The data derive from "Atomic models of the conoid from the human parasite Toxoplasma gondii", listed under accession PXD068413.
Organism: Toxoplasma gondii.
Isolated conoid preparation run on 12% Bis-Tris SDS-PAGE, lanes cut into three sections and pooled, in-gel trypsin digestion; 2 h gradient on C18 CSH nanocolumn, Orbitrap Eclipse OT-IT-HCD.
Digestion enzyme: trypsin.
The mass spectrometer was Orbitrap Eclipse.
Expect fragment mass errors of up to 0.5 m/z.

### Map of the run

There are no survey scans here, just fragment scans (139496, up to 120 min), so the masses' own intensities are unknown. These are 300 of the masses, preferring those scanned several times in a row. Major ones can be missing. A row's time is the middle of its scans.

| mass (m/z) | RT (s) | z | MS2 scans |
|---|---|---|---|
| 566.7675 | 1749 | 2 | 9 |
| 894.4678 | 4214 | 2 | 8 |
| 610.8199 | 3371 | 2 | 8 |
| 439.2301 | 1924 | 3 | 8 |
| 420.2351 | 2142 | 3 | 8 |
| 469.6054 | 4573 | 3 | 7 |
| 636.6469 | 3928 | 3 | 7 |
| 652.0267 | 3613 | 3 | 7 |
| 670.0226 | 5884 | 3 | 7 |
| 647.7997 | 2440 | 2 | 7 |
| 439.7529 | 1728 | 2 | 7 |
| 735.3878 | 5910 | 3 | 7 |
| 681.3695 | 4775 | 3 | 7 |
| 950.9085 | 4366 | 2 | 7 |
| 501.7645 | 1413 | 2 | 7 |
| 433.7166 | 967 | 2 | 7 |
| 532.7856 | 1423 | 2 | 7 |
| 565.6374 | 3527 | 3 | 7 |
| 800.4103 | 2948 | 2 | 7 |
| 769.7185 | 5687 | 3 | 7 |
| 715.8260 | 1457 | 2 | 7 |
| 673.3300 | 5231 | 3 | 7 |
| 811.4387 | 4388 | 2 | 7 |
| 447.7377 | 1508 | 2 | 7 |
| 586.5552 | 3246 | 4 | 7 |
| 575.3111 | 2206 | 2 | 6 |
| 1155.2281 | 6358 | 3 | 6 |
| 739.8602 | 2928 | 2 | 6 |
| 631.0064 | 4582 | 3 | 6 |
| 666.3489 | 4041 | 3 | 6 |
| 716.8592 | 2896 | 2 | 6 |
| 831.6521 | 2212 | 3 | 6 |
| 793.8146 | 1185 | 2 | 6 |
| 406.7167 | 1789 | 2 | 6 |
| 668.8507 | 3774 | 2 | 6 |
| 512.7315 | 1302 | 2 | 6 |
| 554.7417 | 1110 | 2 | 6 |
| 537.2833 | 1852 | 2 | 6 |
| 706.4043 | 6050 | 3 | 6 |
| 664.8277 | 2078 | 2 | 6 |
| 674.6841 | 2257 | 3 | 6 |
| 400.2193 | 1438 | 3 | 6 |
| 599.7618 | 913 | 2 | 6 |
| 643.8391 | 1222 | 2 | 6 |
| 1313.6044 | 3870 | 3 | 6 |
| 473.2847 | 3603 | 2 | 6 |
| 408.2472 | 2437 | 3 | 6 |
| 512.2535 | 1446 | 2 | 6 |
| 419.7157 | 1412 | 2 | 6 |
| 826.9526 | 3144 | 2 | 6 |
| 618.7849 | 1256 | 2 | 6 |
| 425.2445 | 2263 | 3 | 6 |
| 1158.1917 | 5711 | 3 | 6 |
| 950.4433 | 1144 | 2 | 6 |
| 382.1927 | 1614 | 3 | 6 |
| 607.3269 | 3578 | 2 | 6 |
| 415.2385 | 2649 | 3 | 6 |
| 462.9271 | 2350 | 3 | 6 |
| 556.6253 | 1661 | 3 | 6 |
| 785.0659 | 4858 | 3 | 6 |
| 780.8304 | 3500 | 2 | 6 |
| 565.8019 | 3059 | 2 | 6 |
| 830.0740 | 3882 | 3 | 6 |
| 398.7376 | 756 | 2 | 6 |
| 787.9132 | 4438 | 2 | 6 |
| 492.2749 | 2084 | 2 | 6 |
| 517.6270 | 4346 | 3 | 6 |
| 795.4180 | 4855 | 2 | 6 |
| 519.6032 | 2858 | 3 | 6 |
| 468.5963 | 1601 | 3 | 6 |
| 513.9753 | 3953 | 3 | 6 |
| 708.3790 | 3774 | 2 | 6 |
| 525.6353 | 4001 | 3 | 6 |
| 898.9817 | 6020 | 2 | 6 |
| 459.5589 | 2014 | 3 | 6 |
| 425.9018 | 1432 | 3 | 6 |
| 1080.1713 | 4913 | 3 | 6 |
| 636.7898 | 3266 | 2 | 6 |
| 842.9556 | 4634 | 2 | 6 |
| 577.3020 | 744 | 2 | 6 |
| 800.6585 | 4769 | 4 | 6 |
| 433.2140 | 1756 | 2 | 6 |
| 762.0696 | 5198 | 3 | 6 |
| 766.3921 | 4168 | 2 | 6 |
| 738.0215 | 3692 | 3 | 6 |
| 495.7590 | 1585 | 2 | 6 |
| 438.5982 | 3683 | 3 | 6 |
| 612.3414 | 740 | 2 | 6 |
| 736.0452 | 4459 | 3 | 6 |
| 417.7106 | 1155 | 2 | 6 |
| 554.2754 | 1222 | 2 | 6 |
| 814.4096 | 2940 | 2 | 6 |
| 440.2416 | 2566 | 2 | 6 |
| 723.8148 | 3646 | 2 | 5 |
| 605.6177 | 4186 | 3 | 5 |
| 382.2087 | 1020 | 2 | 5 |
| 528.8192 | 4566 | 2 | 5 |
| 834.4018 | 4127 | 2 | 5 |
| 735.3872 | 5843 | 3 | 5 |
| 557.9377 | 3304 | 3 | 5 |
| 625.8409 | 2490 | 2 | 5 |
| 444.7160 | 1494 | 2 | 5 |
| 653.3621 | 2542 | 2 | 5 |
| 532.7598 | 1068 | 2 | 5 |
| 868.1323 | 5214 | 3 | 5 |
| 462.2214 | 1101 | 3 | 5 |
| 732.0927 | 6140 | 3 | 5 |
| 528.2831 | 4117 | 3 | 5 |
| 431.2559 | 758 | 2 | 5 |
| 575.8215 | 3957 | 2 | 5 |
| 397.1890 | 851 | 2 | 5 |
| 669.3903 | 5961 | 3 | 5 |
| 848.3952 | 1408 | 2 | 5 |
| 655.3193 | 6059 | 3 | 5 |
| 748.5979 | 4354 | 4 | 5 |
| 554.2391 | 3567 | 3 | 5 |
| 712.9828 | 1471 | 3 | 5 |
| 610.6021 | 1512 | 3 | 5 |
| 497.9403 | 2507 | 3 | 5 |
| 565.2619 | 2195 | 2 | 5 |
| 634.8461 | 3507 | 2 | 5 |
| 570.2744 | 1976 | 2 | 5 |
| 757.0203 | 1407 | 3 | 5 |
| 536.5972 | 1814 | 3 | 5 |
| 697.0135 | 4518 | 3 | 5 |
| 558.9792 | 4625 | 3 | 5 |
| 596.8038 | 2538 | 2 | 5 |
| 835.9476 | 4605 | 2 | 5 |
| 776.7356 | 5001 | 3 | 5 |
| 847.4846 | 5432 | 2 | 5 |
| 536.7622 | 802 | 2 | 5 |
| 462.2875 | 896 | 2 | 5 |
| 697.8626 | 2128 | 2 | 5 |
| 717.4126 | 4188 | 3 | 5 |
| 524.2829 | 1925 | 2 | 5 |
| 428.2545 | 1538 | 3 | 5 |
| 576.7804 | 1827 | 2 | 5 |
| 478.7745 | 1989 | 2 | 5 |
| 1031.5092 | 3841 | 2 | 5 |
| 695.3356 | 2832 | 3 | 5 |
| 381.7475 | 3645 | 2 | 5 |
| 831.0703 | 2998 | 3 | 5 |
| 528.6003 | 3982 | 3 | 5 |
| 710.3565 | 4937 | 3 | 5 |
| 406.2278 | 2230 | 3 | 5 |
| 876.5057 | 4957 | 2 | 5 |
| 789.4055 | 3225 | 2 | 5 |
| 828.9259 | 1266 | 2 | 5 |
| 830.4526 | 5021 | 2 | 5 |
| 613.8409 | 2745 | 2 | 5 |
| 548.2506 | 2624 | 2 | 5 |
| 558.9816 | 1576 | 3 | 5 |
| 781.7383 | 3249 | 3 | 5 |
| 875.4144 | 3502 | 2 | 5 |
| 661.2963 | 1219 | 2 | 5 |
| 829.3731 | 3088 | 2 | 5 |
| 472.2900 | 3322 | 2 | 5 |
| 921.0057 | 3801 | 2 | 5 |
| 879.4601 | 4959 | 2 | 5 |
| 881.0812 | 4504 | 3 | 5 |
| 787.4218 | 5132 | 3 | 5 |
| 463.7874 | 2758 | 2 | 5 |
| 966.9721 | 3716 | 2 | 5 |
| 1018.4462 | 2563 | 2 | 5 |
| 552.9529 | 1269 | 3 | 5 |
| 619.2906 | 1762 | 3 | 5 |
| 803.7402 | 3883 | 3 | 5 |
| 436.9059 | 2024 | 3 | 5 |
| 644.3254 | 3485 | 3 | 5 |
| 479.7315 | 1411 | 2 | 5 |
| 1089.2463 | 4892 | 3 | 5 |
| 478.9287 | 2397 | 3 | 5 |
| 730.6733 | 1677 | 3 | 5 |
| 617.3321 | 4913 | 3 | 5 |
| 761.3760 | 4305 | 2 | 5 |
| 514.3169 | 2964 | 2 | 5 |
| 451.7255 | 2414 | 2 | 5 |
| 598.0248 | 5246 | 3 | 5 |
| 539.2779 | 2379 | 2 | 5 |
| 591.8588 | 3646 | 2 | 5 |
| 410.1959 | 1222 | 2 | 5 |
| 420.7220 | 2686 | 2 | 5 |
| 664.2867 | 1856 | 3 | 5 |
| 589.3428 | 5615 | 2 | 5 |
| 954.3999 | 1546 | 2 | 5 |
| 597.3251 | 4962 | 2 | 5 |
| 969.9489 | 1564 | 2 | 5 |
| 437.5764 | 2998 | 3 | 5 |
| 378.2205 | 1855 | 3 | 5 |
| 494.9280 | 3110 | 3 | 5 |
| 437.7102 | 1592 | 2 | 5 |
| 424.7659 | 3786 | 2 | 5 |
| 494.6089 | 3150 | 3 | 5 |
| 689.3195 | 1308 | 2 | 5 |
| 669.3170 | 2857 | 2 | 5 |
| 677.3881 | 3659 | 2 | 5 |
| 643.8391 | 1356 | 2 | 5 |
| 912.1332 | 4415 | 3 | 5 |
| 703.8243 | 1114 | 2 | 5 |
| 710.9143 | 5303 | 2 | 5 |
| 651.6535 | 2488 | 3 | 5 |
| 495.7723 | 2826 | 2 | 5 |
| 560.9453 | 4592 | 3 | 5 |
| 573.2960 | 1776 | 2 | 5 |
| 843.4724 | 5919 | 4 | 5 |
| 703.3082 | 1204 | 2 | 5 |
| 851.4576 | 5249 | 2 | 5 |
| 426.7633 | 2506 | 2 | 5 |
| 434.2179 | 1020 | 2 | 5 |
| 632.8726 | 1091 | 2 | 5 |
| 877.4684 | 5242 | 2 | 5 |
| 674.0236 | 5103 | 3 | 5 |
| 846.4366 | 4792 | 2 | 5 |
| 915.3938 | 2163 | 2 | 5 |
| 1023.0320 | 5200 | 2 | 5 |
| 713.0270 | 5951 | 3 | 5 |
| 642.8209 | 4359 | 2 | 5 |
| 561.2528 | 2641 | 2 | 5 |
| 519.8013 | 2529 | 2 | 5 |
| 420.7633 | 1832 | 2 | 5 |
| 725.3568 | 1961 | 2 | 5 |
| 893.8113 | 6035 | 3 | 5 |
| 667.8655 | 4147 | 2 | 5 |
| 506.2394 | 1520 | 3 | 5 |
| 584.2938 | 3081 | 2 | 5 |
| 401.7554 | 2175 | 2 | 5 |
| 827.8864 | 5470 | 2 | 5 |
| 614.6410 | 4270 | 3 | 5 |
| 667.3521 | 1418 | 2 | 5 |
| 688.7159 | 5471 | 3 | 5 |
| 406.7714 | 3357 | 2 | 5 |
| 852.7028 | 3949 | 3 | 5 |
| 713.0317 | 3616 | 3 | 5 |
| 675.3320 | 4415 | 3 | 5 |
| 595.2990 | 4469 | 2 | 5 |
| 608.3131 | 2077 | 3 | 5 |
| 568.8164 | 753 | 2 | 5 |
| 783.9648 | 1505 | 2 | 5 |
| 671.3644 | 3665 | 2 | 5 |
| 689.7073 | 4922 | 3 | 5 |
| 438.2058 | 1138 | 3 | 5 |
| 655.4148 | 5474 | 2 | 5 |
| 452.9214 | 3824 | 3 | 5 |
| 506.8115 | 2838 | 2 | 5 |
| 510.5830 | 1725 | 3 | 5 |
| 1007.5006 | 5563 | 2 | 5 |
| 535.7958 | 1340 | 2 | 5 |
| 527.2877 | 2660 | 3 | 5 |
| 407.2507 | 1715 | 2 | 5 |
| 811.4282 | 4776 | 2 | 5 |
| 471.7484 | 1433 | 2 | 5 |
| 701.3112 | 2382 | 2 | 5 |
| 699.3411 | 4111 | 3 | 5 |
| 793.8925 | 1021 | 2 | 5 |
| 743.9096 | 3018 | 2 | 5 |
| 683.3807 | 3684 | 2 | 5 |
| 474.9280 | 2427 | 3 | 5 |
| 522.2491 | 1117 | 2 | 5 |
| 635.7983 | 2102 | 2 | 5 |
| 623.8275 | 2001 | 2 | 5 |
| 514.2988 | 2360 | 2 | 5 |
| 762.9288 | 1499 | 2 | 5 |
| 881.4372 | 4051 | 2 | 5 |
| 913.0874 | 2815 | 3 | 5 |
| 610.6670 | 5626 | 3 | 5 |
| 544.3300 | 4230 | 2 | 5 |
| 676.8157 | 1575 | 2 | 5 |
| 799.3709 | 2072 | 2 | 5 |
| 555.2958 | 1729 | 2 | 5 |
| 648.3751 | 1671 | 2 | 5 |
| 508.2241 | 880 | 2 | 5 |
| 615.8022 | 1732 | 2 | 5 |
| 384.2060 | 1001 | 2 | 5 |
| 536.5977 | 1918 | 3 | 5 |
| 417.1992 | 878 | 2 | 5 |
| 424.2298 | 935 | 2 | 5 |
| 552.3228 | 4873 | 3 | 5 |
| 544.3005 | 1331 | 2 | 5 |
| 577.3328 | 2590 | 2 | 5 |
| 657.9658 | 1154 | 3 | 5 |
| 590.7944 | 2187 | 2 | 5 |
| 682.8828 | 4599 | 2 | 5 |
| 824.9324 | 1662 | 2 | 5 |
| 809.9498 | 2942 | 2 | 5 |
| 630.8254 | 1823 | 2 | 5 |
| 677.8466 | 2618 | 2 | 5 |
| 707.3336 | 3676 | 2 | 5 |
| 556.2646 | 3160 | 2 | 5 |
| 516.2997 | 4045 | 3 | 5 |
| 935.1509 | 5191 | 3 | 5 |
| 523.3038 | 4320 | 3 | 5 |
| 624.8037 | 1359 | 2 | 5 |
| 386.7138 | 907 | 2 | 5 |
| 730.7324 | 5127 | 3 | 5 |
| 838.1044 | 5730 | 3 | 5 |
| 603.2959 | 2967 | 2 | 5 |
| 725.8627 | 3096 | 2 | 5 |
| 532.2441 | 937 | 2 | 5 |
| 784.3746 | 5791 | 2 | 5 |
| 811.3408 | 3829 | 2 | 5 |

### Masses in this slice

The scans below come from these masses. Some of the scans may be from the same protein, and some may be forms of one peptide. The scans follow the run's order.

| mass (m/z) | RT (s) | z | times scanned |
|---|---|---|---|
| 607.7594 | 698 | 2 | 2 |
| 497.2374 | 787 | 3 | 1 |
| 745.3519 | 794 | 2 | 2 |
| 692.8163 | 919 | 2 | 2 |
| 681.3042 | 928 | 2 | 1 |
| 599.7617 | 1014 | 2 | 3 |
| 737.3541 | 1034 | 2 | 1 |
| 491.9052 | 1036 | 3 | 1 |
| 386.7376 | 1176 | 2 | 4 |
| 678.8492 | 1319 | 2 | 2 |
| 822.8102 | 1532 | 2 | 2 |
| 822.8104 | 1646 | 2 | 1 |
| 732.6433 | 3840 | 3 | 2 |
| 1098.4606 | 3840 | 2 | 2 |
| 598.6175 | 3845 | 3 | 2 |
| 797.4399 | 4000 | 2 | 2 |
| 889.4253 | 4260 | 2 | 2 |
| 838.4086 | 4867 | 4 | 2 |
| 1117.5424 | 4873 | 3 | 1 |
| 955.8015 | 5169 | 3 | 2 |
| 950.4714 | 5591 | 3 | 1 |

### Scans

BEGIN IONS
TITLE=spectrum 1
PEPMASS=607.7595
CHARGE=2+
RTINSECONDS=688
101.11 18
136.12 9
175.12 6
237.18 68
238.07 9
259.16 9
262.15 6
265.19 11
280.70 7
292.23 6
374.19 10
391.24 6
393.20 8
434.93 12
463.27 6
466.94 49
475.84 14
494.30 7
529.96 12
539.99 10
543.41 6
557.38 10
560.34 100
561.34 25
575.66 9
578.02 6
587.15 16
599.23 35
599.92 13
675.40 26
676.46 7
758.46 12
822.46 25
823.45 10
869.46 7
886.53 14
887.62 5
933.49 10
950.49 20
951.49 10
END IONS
Ranked matches: {"TYQM(ox)DPSNSR": "99%"}
Fragment matches: 136.12 is imm Y; 175.12 is y1+; 237.18 is a2+; 262.15 is y2+; 265.19 is b2+; 280.70 is y5++; 393.20 is b3+; 463.27 is y4+; 466.94 is y8-H2O++; 475.84 is y8++; 543.41 is y5-NH3+; 557.38 is y9++; 560.34 is y5+; 561.34 is y5+ isotope; 599.23 is prec-H2O++; 675.40 is y6+; 676.46 is y6+ isotope; 822.46 is y7+; 823.45 is y7+ isotope; 933.49 is y8-NH3+; 950.49 is y8+; 951.49 is y8+ isotope

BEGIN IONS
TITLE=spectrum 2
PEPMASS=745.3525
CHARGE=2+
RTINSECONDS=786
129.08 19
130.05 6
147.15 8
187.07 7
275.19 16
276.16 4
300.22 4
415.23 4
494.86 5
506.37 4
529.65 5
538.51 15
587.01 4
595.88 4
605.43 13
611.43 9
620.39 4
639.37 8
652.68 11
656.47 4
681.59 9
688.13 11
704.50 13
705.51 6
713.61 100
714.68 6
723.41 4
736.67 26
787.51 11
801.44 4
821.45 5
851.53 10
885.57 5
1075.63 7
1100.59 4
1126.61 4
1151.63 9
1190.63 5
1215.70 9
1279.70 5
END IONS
Ranked matches: {"DALDSHM(ox)VGGTDKK": "99%"}
Fragment matches: 147.15 is y1+; 187.07 is b2+; 275.19 is y2+; 300.22 is b3+; 415.23 is b4+; 494.86 is y9++; 538.51 is y10++; 587.01 is y11-H2O++; 595.88 is y11++; 605.43 is y6+; 611.43 is a6+; 639.37 is b6+; 652.68 is y12++; 688.13 is y13++; 704.50 is y7+; 705.51 is y7+ isotope; 736.67 is prec-H2O++; 851.53 is y8+; 885.57 is b8+; 1075.63 is y10+; 1100.59 is b11+; 1190.63 is y11+; 1215.70 is b12+

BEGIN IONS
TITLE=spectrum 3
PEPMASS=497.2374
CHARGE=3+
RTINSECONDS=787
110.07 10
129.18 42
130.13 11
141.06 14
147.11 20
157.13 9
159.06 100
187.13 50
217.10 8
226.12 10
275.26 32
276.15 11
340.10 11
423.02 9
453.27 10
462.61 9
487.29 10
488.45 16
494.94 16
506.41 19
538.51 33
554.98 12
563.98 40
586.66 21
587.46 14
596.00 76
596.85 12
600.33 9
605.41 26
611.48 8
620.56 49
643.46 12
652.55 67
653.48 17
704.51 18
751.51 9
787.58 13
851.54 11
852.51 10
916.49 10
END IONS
Same neutral mass as scan 2, at another charge and at about the same time. Shared peaks include that scan's y2+, y6+, y7+, y8+, y9++, y10++, y11++ and y12++.
Ranked matches: {"DALDSHM(ox)VGGTDKK": "99%"}
Fragment matches: 110.07 is imm H; 129.18 is y1-H2O+; 147.11 is y1+; 159.06 is a2+; 187.13 is b2+; 275.26 is y2+; 494.94 is y9++; 538.51 is y10++; 596.00 is y11++; 605.41 is y6+; 643.46 is y12-H2O++; 652.55 is y12++; 704.51 is y7+; 851.54 is y8+

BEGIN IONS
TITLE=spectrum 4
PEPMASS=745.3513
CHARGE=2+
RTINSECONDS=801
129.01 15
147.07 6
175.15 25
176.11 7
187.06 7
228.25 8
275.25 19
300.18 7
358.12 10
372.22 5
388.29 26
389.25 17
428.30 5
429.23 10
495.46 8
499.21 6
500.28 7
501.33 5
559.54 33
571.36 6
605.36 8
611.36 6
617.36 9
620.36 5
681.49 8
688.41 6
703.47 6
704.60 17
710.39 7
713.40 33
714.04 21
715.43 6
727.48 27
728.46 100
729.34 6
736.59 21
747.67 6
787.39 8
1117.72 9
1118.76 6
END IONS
The same neutral mass as scan 3, in a different charge state and at about the same time. Recurring here: scan 3's b2+, y1+, y2+, y6+ and y7+.
Ranked matches: {"DALDSHM(ox)VGGTDKK": "90%"}
Fragment matches: 147.07 is y1+; 187.06 is b2+; 275.25 is y2+; 300.18 is b3+; 372.22 is y3-H2O+; 500.28 is b10++; 605.36 is y6+; 611.36 is a6+; 704.60 is y7+; 736.59 is prec-H2O++

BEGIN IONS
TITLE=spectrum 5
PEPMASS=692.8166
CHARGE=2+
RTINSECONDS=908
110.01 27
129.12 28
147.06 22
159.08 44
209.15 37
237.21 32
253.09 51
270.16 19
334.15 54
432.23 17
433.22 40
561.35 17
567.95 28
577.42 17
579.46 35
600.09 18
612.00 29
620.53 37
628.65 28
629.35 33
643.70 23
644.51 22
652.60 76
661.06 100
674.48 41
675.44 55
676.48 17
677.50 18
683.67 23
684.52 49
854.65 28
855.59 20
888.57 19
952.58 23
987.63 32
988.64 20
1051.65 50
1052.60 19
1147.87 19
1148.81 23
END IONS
Ranked matches: {"WM(ox)VEDM(ox)KGTQK": "99%"}
Fragment matches: 129.12 is y1-H2O+; 147.06 is y1+; 334.15 is b2+; 433.22 is y4+ or b3+; 561.35 is y5+; 600.09 is y10++; 677.50 is b5+; 683.67 is prec-H2O++; 952.58 is y8+ or b7+; 1051.65 is y9+; 1052.60 is y9+ isotope

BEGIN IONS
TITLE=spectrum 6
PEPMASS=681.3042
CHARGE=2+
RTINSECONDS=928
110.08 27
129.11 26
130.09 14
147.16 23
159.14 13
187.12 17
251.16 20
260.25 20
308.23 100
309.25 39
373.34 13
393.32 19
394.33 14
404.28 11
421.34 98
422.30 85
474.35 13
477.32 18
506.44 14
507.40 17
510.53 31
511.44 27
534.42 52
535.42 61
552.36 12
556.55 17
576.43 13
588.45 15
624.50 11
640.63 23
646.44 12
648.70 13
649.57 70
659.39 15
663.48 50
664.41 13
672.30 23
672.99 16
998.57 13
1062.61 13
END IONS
Against scan 4, the neutral mass is about 128.09 Da lighter. Recurring here: scan 4's b2+ and y1+. Moved by the same mass: scan 4's y6+ to 477.32 (y5+ here), y7+ to 576.43 (y6+ here).
Ranked matches: {"DALDSHM(ox)VGGTDK": "98%"}
Fragment matches: 110.08 is imm H; 129.11 is y1-H2O+; 147.16 is y1+; 159.14 is a2+; 187.12 is b2+; 474.35 is a5+ or y9++; 477.32 is y5+; 576.43 is y6+; 588.45 is y11++; 672.30 is prec-H2O++; 1062.61 is y10+

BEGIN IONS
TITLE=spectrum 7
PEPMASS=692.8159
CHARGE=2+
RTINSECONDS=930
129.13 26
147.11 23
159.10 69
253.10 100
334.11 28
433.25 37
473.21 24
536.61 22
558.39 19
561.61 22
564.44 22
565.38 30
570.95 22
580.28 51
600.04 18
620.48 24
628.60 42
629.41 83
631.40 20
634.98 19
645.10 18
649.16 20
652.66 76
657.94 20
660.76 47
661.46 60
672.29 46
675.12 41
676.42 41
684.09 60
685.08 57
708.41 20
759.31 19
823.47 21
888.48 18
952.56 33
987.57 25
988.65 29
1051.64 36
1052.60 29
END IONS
The same precursor as scan 5 and at about the same time. Recurring here: scan 5's b2+, y1+, y5+, y9+ and y10++.
Ranked matches: {"WM(ox)VEDM(ox)KGTQK": "99%"}
Fragment matches: 129.13 is y1-H2O+; 147.11 is y1+; 334.11 is b2+; 433.25 is y4+ or b3+; 561.61 is y5+; 600.04 is y10++; 684.09 is prec-H2O++; 708.41 is y6+; 823.47 is y7+; 952.56 is y8+; 1051.64 is y9+; 1052.60 is y9+ isotope

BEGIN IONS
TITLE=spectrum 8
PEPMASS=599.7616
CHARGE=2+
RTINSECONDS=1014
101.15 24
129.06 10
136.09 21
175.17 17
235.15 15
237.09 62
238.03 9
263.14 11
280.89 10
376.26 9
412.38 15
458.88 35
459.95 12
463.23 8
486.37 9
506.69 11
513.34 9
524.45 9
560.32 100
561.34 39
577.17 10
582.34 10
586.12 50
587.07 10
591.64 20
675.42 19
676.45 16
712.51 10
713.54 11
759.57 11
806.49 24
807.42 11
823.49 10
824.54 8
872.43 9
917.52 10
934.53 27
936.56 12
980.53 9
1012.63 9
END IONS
Compared with scan 1, this peptide measures about 16.00 Da lighter. The peaks in common include scan 1's y1+, y4+, y5+, y5++ and y6+. Moved by the same mass: scan 1's y7+ to 806.49, y8+ to 934.53.
Ranked matches: {"TYQMDPSNSR": "99%"}
Fragment matches: 136.09 is imm Y; 175.17 is y1+; 237.09 is a2+; 280.89 is y5++; 376.26 is y3+ or b3-NH3+; 458.88 is y8-H2O++; 463.23 is y4+; 524.45 is b4+; 560.32 is y5+; 561.34 is y5+ isotope; 675.42 is y6+; 806.49 is y7+; 807.42 is y7+ isotope; 823.49 is b7+; 917.52 is y8-NH3+; 934.53 is y8+

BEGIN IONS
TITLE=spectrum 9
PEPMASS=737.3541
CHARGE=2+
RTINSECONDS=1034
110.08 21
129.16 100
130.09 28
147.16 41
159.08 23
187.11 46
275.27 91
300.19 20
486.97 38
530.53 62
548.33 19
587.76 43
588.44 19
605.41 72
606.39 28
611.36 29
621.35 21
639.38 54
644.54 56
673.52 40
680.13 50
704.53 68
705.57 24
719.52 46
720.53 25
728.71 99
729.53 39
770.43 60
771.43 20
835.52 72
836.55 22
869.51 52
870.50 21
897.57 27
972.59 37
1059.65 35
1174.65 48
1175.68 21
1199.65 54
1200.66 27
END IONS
Relative to scan 4, this peptide measures about 15.99 Da lighter. Shared peaks include scan 4's b2+, b3+, y1+, y2+, y6+ and y7+.
Ranked matches: {"DALDSHMVGGTDKK": "99%"}
Fragment matches: 110.08 is imm H; 129.16 is y1-H2O+; 147.16 is y1+; 159.08 is a2+; 187.11 is b2+; 275.27 is y2+; 300.19 is b3+; 486.97 is y9++; 530.53 is y10++; 548.33 is y5+; 587.76 is y11++; 588.44 is y6-NH3+; 605.41 is y6+; 606.39 is y6+ isotope; 611.36 is a6+; 621.35 is b6-H2O+; 639.38 is b6+; 644.54 is y12++; 680.13 is y13++; 704.53 is y7+; 705.57 is y7+ isotope; 728.71 is prec-H2O++; 770.43 is b7+; 771.43 is b7+ isotope; 835.52 is y8+; 836.55 is y8+ isotope; 869.51 is b8+; 870.50 is b8+ isotope; 972.59 is y9+; 1059.65 is y10+; 1174.65 is y11+; 1175.68 is y11+ isotope; 1199.65 is b12+; 1200.66 is b12+ isotope

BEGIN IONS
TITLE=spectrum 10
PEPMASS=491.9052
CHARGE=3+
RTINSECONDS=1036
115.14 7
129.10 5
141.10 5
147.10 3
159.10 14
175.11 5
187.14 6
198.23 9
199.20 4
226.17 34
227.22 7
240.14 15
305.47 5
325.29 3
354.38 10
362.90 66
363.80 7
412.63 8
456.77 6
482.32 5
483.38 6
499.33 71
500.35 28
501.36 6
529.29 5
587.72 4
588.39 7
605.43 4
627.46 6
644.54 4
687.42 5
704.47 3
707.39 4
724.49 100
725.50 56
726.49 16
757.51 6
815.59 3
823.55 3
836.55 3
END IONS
The same neutral mass as scan 9, at another charge and at about the same time. The peaks in common include scan 9's b2+, y1+, y6+, y7+, y11++ and y12++.
Ranked matches: {"DALDSHMVGGTDKK": "90%"}
Fragment matches: 147.10 is y1+; 159.10 is a2+; 187.14 is b2+; 587.72 is y11++; 605.43 is y6+; 644.54 is y12++; 704.47 is y7+

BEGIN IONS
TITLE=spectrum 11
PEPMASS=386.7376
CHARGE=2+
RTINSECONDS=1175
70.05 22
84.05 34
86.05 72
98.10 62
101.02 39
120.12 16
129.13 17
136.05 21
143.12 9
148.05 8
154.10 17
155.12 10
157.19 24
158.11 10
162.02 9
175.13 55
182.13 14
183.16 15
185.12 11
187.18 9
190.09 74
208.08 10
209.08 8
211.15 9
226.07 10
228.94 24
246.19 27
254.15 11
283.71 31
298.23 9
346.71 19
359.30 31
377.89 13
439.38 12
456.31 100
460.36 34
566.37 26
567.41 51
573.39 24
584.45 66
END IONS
Ranked matches: {"QAITLAR": "95%"}
Fragment matches: 86.05 is imm L/I; 101.02 is a1+; 175.13 is y1+; 182.13 is b2-H2O+; 183.16 is b2-NH3+; 246.19 is y2+; 359.30 is y3+; 377.89 is prec-H2O++; 460.36 is y4+; 573.39 is y5+

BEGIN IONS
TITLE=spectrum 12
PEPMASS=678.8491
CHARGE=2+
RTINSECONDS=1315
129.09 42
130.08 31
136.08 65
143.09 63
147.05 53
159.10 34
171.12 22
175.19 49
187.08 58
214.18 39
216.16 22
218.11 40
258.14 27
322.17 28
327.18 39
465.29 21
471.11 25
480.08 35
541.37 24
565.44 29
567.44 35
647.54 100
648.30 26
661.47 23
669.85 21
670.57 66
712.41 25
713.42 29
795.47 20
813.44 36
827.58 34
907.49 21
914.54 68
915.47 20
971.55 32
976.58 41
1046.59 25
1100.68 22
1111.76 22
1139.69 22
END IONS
Ranked matches: {"RAGADAVATYYAK": "99%"}
Fragment matches: 129.09 is a1+; 136.08 is imm Y; 147.05 is y1+; 218.11 is y2+; 471.11 is b5+; 565.44 is y11++; 669.85 is prec-H2O++; 712.41 is b8+; 795.47 is b9-H2O+; 813.44 is b9+; 976.58 is b10+; 1139.69 is b11+

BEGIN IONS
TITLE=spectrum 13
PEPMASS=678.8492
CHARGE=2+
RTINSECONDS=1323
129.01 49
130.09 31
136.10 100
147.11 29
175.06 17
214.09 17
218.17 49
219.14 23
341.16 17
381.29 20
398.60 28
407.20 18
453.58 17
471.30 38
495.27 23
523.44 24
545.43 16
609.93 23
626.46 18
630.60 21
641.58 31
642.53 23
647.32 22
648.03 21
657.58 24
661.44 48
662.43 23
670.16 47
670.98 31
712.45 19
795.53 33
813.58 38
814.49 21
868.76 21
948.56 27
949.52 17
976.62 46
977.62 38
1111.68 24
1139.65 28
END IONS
Same precursor as scan 12 and at about the same time. The peaks in common include that scan's b5+, b8+, b9+, b10+, b11+, y1+ and y2+.
Ranked matches: {"RAGADAVATYYAK": "99%"}
Fragment matches: 129.01 is a1+ or y1-H2O+; 136.10 is imm Y; 147.11 is y1+; 218.17 is y2+; 381.29 is y3+; 471.30 is b5+; 641.58 is b7+; 670.16 is prec-H2O++; 712.45 is b8+; 795.53 is b9-H2O+; 813.58 is b9+; 814.49 is b9+ isotope; 948.56 is a10+; 976.62 is b10+; 1111.68 is y11-H2O+ or a11+; 1139.65 is b11+

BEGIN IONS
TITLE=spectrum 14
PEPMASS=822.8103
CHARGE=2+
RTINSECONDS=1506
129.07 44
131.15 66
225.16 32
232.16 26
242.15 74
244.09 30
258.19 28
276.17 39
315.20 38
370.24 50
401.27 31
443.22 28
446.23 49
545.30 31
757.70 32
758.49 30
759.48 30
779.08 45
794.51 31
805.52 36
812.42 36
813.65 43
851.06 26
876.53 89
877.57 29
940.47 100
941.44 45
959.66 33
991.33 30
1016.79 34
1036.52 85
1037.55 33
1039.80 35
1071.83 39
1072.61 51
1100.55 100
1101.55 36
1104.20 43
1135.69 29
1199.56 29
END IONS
Ranked matches: {"AGADMVC(cam)PSDM(ox)M(ox)DGR": "90%"}
Fragment matches: 129.07 is b2+; 232.16 is y2+; 315.20 is b4+; 446.23 is b5+; 545.30 is b6+; 813.65 is prec-H2O++; 940.47 is y8+; 941.44 is y8+ isotope; 1100.55 is y9+; 1101.55 is y9+ isotope; 1199.56 is y10+

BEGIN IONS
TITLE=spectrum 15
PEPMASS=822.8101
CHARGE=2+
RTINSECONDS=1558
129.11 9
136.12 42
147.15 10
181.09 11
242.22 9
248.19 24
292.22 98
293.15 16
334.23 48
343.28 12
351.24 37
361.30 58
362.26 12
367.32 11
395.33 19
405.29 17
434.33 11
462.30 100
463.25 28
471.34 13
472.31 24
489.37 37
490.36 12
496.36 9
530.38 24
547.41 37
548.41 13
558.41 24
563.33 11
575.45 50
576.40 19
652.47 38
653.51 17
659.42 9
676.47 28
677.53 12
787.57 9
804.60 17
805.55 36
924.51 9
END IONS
Ranked matches: {"AGADM(ox)VC(cam)PSDMM(ox)DGR": "45%", "AGADM(ox)VC(cam)PSDM(ox)MDGR": "45%"}
The doubt is over which residue is modified.
Fragment matches, taking the likeliest candidate: 129.11 is b2+; 462.30 is b5+; 463.25 is b5+ isotope; 787.57 is y14++; 924.51 is y8+

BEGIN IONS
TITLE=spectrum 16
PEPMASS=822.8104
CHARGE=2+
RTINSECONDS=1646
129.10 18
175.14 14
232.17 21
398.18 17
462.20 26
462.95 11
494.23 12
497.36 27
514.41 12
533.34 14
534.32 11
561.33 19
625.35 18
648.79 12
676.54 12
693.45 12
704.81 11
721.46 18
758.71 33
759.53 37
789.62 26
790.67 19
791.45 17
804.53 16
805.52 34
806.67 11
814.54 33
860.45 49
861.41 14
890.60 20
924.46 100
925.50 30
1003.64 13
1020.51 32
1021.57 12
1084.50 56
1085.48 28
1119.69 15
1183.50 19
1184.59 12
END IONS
Ranked matches: {"AGADM(ox)VC(cam)PSDMM(ox)DGR": "80%", "AGADM(ox)VC(cam)PSDM(ox)MDGR": "15%"}
The doubt is over which residue is modified.
Fragment matches, taking the likeliest candidate: 129.10 is b2+; 175.14 is y1+; 232.17 is y2+; 462.20 is b5+; 494.23 is y4+; 533.34 is a6+; 561.33 is b6+; 625.35 is y5+; 721.46 is b7+; 758.71 is y13++; 924.46 is y8+; 925.50 is y8+ isotope; 1020.51 is b10+; 1021.57 is b10+ isotope; 1084.50 is y9+; 1085.48 is y9+ isotope; 1183.50 is y10+; 1184.59 is y10+ isotope

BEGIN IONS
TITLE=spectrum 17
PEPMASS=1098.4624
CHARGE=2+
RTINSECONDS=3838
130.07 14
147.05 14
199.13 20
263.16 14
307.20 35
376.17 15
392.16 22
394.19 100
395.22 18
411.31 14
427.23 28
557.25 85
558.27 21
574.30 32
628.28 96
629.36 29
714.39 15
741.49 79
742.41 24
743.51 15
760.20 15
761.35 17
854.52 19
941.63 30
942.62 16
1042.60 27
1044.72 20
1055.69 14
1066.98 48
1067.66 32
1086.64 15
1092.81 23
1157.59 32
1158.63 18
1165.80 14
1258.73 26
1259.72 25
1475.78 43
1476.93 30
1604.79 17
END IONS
Ranked matches: {"ESLDM(ox)EGC(cam)TDTSILAYSC(cam)K": "99%"}
Fragment matches: 130.07 is y1-NH3+; 147.05 is y1+; 199.13 is b2-H2O+; 307.20 is y2+; 376.17 is y3-H2O+; 394.19 is y3+; 395.22 is y3+ isotope; 427.23 is b4-H2O+; 557.25 is y4+; 558.27 is y4+ isotope; 574.30 is b5-H2O+; 628.28 is y5+; 629.36 is y5+ isotope; 741.49 is y6+; 742.41 is y6+ isotope; 760.20 is b7-H2O+; 761.35 is b7-NH3+; 854.52 is y7+; 941.63 is y8+; 942.62 is y8+ isotope; 1042.60 is y9+; 1157.59 is y10+; 1158.63 is y10+ isotope; 1258.73 is y11+; 1259.72 is y11+ isotope; 1475.78 is y13+; 1476.93 is y13+ isotope; 1604.79 is y14+

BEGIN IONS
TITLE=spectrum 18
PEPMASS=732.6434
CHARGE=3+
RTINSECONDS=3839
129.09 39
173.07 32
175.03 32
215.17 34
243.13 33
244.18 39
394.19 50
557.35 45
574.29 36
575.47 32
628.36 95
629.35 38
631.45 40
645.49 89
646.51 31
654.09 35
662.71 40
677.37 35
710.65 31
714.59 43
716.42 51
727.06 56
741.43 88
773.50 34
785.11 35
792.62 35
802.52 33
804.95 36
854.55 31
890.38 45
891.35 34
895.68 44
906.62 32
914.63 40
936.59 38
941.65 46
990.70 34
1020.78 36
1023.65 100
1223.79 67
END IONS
Same neutral mass as scan 17, in a different charge state and at about the same time. Recurring here: that scan's y3+, y4+, y5+, y6+, y7+ and y8+.
Ranked matches: {"ESLDM(ox)EGC(cam)TDTSILAYSC(cam)K": "99%"}
Fragment matches: 394.19 is y3+; 557.35 is y4+; 574.29 is b5-H2O+; 628.36 is y5+; 629.35 is y5+ isotope; 727.06 is prec-H2O+++; 741.43 is y6+; 785.11 is b14++; 854.55 is y7+; 936.59 is b17-H2O++; 941.65 is y8+; 990.70 is y17++

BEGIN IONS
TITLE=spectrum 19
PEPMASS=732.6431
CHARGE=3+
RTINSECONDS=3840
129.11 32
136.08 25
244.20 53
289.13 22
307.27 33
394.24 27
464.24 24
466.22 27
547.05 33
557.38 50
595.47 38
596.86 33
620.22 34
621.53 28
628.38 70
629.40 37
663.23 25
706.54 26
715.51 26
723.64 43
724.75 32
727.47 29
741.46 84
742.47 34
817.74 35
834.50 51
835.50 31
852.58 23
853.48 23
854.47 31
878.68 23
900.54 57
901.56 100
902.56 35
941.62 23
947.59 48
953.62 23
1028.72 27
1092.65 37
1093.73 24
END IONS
Same precursor as scan 18 and at about the same time. Shared peaks include that scan's y3+, y4+, y5+, y6+, y7+ and y8+.
Ranked matches: {"ESLDM(ox)EGC(cam)TDTSILAYSC(cam)K": "90%"}
Fragment matches: 129.11 is y1-H2O+; 136.08 is imm Y; 289.13 is y2-H2O+; 307.27 is y2+; 394.24 is y3+; 557.38 is y4+; 628.38 is y5+; 629.40 is y5+ isotope; 741.46 is y6+; 742.47 is y6+ isotope; 854.47 is y7+; 941.62 is y8+

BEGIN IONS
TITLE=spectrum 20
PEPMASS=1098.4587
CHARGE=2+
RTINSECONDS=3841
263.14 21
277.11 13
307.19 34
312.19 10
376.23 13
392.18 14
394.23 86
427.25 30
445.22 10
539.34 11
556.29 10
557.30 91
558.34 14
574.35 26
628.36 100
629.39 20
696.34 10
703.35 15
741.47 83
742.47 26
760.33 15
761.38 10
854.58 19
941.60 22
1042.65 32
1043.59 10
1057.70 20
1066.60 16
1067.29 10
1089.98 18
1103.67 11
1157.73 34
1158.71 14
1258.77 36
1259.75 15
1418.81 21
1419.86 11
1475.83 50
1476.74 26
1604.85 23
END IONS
Same neutral mass as scan 19, in a different charge state and at about the same time. The peaks in common include scan 19's y2+, y3+, y4+, y5+, y6+, y7+ and y8+.
Ranked matches: {"ESLDM(ox)EGC(cam)TDTSILAYSC(cam)K": "99%"}
Fragment matches: 307.19 is y2+; 312.19 is b3-H2O+; 376.23 is y3-H2O+; 394.23 is y3+; 427.25 is b4-H2O+; 445.22 is b4+; 539.34 is y4-H2O+; 557.30 is y4+; 558.34 is y4+ isotope; 574.35 is b5-H2O+; 628.36 is y5+; 629.39 is y5+ isotope; 703.35 is b6-H2O+; 741.47 is y6+; 742.47 is y6+ isotope; 760.33 is b7-H2O+; 854.58 is y7+; 941.60 is y8+; 1042.65 is y9+; 1043.59 is y9+ isotope; 1157.73 is y10+; 1158.71 is y10+ isotope; 1258.77 is y11+; 1259.75 is y11+ isotope; 1418.81 is y12+; 1419.86 is y12+ isotope; 1475.83 is y13+; 1476.74 is y13+ isotope; 1604.85 is y14+

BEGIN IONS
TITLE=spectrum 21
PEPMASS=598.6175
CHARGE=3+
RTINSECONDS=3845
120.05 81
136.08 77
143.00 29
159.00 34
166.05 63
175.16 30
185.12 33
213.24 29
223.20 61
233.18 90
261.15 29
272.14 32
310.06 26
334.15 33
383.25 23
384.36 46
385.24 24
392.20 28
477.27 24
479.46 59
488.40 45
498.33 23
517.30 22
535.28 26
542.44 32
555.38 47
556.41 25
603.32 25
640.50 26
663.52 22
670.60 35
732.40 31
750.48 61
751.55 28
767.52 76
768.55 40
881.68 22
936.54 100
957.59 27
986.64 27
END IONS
Ranked matches: {"SVM(ox)AEESYNPDGLLPR": "99%"}
Fragment matches: 136.08 is imm Y; 175.16 is y1+; 272.14 is y2+; 334.15 is b3+; 384.36 is y7++; 498.33 is y4+; 555.38 is y5+; 670.60 is y6+; 750.48 is b7+ or y7-NH3+; 767.52 is y7+; 768.55 is y7+ isotope

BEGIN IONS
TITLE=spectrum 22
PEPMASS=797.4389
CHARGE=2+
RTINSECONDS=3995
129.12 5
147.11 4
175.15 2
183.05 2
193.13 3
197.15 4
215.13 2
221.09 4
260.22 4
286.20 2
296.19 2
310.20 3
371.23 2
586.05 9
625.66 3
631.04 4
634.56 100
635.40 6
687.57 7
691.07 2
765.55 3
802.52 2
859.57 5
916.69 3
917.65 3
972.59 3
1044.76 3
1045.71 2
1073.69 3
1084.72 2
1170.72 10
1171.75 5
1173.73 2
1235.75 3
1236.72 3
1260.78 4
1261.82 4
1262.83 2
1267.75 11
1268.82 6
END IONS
Ranked matches: {"GYISEKDTVLEVLK": "90%"}
Fragment matches: 129.12 is y1-H2O+; 147.11 is y1+; 193.13 is a2+; 221.09 is b2+; 260.22 is y2+; 631.04 is y11++; 687.57 is y12++; 916.69 is y8+; 1044.76 is y9+; 1045.71 is y9+ isotope; 1173.73 is y10+; 1235.75 is b11+; 1260.78 is y11+; 1261.82 is y11+ isotope

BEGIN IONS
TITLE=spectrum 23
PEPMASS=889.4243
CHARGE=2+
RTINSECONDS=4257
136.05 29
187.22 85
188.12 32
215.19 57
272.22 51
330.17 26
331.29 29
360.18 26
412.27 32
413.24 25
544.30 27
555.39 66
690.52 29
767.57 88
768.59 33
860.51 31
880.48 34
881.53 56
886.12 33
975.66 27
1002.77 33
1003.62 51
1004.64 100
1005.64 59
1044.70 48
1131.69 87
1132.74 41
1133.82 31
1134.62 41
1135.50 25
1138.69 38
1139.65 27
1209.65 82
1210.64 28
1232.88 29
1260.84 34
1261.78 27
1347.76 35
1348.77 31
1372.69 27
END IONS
Relative to scan 21, the neutral mass is about 16.00 Da lighter. Shared peaks include that scan's y2+, y5+ and y7+.
Ranked matches: {"SVMAEESYNPDGLLPR": "99%"}
Fragment matches: 136.05 is imm Y; 187.22 is b2+; 272.22 is y2+; 555.39 is y5+; 767.57 is y7+; 768.59 is y7+ isotope; 880.48 is prec-H2O++; 881.53 is y8+; 1044.70 is y9+; 1131.69 is y10+; 1132.74 is y10+ isotope; 1260.84 is y11+; 1261.78 is y11+ isotope; 1372.69 is y12-NH3+

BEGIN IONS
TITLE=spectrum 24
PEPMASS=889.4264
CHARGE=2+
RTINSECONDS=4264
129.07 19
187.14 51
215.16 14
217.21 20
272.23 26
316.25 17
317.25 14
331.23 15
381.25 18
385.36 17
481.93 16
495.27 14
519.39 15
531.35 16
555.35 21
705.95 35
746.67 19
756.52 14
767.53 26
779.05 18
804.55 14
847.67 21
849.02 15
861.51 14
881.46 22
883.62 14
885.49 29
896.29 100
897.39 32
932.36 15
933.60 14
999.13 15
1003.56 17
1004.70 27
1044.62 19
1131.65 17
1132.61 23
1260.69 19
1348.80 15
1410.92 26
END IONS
Same precursor as scan 23 and at about the same time. The peaks in common include scan 23's b2+, y2+, y5+, y7+, y8+, y9+, y10+ and y11+.
Ranked matches: {"SVMAEESYNPDGLLPR": "99%"}
Fragment matches: 187.14 is b2+; 272.23 is y2+; 385.36 is y3+; 555.35 is y5+; 767.53 is y7+; 881.46 is y8+; 1044.62 is y9+; 1131.65 is y10+; 1260.69 is y11+

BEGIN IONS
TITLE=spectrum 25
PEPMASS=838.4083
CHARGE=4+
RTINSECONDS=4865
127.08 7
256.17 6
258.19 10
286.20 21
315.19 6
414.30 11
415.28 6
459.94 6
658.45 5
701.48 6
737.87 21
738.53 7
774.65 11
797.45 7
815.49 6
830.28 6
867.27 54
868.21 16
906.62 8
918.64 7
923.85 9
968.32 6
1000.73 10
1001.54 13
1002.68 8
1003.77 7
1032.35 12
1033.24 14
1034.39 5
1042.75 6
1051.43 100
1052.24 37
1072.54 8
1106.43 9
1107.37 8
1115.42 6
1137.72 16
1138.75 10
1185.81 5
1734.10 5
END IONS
Ranked matches: {"EAEREAEADASEGADM(ox)LM(ox)VKPGLPYLDVLAK": "90%"}
Fragment matches: 459.94 is y8++; 658.45 is y6+; 797.45 is b7-H2O+; 815.49 is b7+; 918.64 is y8+; 968.32 is y17++; 1001.54 is b9+; 1002.68 is b9+ isotope; 1032.35 is y19++; 1072.54 is b10+; 1185.81 is y11+

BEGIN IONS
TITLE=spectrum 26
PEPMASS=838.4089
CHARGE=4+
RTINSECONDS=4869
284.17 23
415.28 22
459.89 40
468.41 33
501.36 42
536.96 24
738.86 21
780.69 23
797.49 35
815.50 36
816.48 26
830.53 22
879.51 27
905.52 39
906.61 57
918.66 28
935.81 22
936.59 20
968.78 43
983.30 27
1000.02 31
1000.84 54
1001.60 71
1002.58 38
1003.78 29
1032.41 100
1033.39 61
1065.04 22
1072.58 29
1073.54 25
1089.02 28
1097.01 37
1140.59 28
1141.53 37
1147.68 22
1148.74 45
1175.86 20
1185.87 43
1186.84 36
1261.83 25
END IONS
The same precursor as scan 25 and at about the same time. The peaks in common include that scan's b7+, b9+, b10+, y8+, y8++, y11+ and y19++.
Ranked matches: {"EAEREAEADASEGADM(ox)LM(ox)VKPGLPYLDVLAK": "90%"}
Fragment matches: 459.89 is y8++; 501.36 is b9++; 536.96 is b10++; 780.69 is y14++; 797.49 is b7-H2O+; 815.50 is b7+; 918.66 is y8+; 1001.60 is b9+; 1002.58 is b9+ isotope; 1032.41 is y19++; 1072.58 is b10+; 1097.01 is y20++; 1175.86 is y22++; 1185.87 is y11+; 1186.84 is y11+ isotope

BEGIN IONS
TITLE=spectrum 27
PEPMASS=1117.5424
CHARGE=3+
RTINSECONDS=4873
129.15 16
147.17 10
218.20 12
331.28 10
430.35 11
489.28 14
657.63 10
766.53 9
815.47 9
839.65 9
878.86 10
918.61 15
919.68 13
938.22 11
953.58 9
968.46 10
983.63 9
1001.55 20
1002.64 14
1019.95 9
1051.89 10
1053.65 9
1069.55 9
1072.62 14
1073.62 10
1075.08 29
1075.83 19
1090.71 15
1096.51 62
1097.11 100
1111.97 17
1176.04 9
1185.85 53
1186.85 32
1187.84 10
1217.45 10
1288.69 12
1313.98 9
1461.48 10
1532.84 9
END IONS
The same neutral mass as scan 26, in a different charge state and at about the same time. Shared peaks include scan 26's b7+, b9+, b10+, y8+, y11+ and y22++.
Ranked matches: {"EAEREAEADASEGADM(ox)LM(ox)VKPGLPYLDVLAK": "99%"}
Fragment matches: 129.15 is y1-H2O+; 147.17 is y1+; 218.20 is y2+; 331.28 is y3+; 430.35 is y4+; 657.63 is y12++; 766.53 is b15++; 815.47 is b7+; 918.61 is y8+; 968.46 is y17++; 1001.55 is b9+; 1002.64 is b9+ isotope; 1072.62 is b10+; 1073.62 is b10+ isotope; 1096.51 is y20++; 1111.97 is prec-H2O+++; 1176.04 is y22++; 1185.85 is y11+; 1186.85 is y11+ isotope; 1217.45 is b23++; 1288.69 is b12+; 1313.98 is y12+; 1461.48 is b27++

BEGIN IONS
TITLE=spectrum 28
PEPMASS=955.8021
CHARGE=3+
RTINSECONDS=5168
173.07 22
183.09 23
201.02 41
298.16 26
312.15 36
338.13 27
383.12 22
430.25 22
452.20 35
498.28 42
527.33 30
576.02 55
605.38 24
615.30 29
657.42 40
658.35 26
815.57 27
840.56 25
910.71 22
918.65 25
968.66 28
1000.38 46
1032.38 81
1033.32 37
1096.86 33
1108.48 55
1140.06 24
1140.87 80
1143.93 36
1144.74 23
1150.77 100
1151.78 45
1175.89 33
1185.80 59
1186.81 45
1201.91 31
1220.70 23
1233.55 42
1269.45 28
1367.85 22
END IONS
Compared with scan 25, the neutral mass is about 485.22 Da lighter. Recurring here: that scan's y8+, y11+ and y19++.
Ranked matches: {"EAEADASEGADM(ox)LM(ox)VKPGLPYLDVLAK": "90%"}
Fragment matches: 173.07 is a2+; 183.09 is b2-H2O+; 201.02 is b2+; 312.15 is b3-H2O+; 383.12 is b4-H2O+; 430.25 is y4+; 498.28 is b5-H2O+; 527.33 is y5-H2O+; 657.42 is y12++; 910.71 is y16++; 918.65 is y8+; 1032.38 is y19++; 1096.86 is y20++; 1140.06 is y21++; 1175.89 is y22++; 1185.80 is y11+; 1186.81 is y11+ isotope; 1233.55 is y23++

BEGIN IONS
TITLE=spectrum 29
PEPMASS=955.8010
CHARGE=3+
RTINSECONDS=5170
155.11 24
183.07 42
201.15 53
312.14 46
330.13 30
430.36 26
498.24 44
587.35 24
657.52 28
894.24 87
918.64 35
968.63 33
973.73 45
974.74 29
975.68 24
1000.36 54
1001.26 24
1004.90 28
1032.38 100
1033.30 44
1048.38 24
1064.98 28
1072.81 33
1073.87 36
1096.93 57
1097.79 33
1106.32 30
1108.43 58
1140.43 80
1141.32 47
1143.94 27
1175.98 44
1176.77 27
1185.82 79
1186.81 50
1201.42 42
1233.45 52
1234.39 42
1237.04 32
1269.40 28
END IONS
Same precursor as scan 28 and at about the same time. Shared peaks include scan 28's y8+, y11+, y12++, y19++, y20++, y21++, y22++ and y23++.
Ranked matches: {"EAEADASEGADM(ox)LM(ox)VKPGLPYLDVLAK": "90%"}
Fragment matches: 201.15 is b2+; 312.14 is b3-H2O+; 330.13 is b3+; 430.36 is y4+; 498.24 is b5-H2O+; 587.35 is b6+; 657.52 is y12++; 918.64 is y8+; 1032.38 is y19++; 1096.93 is y20++; 1140.43 is y21++; 1175.98 is y22++; 1185.82 is y11+; 1186.81 is y11+ isotope; 1233.45 is y23++

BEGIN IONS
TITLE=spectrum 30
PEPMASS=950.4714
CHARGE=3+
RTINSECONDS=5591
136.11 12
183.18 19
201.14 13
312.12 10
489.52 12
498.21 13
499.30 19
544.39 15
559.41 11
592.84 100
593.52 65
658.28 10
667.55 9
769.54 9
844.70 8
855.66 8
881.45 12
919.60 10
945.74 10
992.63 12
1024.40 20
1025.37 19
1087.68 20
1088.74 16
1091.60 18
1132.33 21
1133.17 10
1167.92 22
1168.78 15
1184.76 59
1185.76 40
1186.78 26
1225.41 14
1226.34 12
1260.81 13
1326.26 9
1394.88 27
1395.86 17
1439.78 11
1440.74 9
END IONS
Ranked matches: {"EAEADASEGADMLM(ox)VKPGLPYLDVLAK": "50%", "EAEADASEGADM(ox)LMVKPGLPYLDVLAK": "40%"}
The doubt is over which residue is modified.
Fragment matches, taking the likeliest candidate: 136.11 is imm Y; 183.18 is b2-H2O+; 312.12 is b3-H2O+; 498.21 is b5-H2O+; 593.52 is y11++; 658.28 is y6+ or y18-H2O+++; 881.45 is b17++; 1024.40 is y19++; 1087.68 is b21-H2O++; 1132.33 is y21++; 1167.92 is y22++; 1225.41 is y23++; 1260.81 is y24++; 1394.88 is y13-H2O+; 1395.86 is y13-H2O+ isotope

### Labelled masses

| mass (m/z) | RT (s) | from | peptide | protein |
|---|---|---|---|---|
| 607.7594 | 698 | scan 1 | TYQM(ox)DPSNSR | HemB |
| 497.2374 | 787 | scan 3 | DALDSHM(ox)VGGTDKK | HemB |
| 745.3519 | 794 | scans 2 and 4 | DALDSHM(ox)VGGTDKK | HemB |
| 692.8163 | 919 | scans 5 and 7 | WM(ox)VEDM(ox)KGTQK | HemB |
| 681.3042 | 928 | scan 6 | DALDSHM(ox)VGGTDK | HemB |
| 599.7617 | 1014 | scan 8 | TYQMDPSNSR | HemB |
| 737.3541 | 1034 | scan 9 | DALDSHMVGGTDKK | HemB |
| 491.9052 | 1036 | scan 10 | DALDSHMVGGTDKK | HemB |
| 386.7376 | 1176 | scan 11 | QAITLAR | HemB |
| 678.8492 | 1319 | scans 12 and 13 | RAGADAVATYYAK | HemB |
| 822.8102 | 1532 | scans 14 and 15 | AGADMVC(cam)PSDM(ox)M(ox)DGR | HemB |
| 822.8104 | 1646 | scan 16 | AGADM(ox)VC(cam)PSDMM(ox)DGR (site uncertain) | HemB |
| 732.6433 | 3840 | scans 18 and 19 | ESLDM(ox)EGC(cam)TDTSILAYSC(cam)K | HemB |
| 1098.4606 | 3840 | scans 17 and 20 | ESLDM(ox)EGC(cam)TDTSILAYSC(cam)K | HemB |
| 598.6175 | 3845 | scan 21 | SVM(ox)AEESYNPDGLLPR | HemB |
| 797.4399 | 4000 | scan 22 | GYISEKDTVLEVLK | HemB |
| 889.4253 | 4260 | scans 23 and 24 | SVMAEESYNPDGLLPR | HemB |
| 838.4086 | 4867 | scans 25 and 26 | EAEREAEADASEGADM(ox)LM(ox)VKPGLPYLDVLAK | HemB |
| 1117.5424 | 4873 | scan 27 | EAEREAEADASEGADM(ox)LM(ox)VKPGLPYLDVLAK | HemB |
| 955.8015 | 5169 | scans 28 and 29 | EAEADASEGADM(ox)LM(ox)VKPGLPYLDVLAK | HemB |
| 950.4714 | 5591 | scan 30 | EAEADASEGADMLM(ox)VKPGLPYLDVLAK (site uncertain) | HemB |

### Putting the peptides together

- Scans 1, 2, 3, 4, 5, 6, 7, 8, 9, 10, 11, 12, 13, 14, 15, 16, 17, 18, 19, 20, 21, 22, 23, 24, 25, 26, 27, 28, 29 and 30: 12 peptides of Delta-aminolevulinic acid dehydratase (HemB, A8CBG3). These scans cover residues 439-454, 505-526, 532-550, 561-615, 643-656, 660-672 and 677-687 of its 693 residues.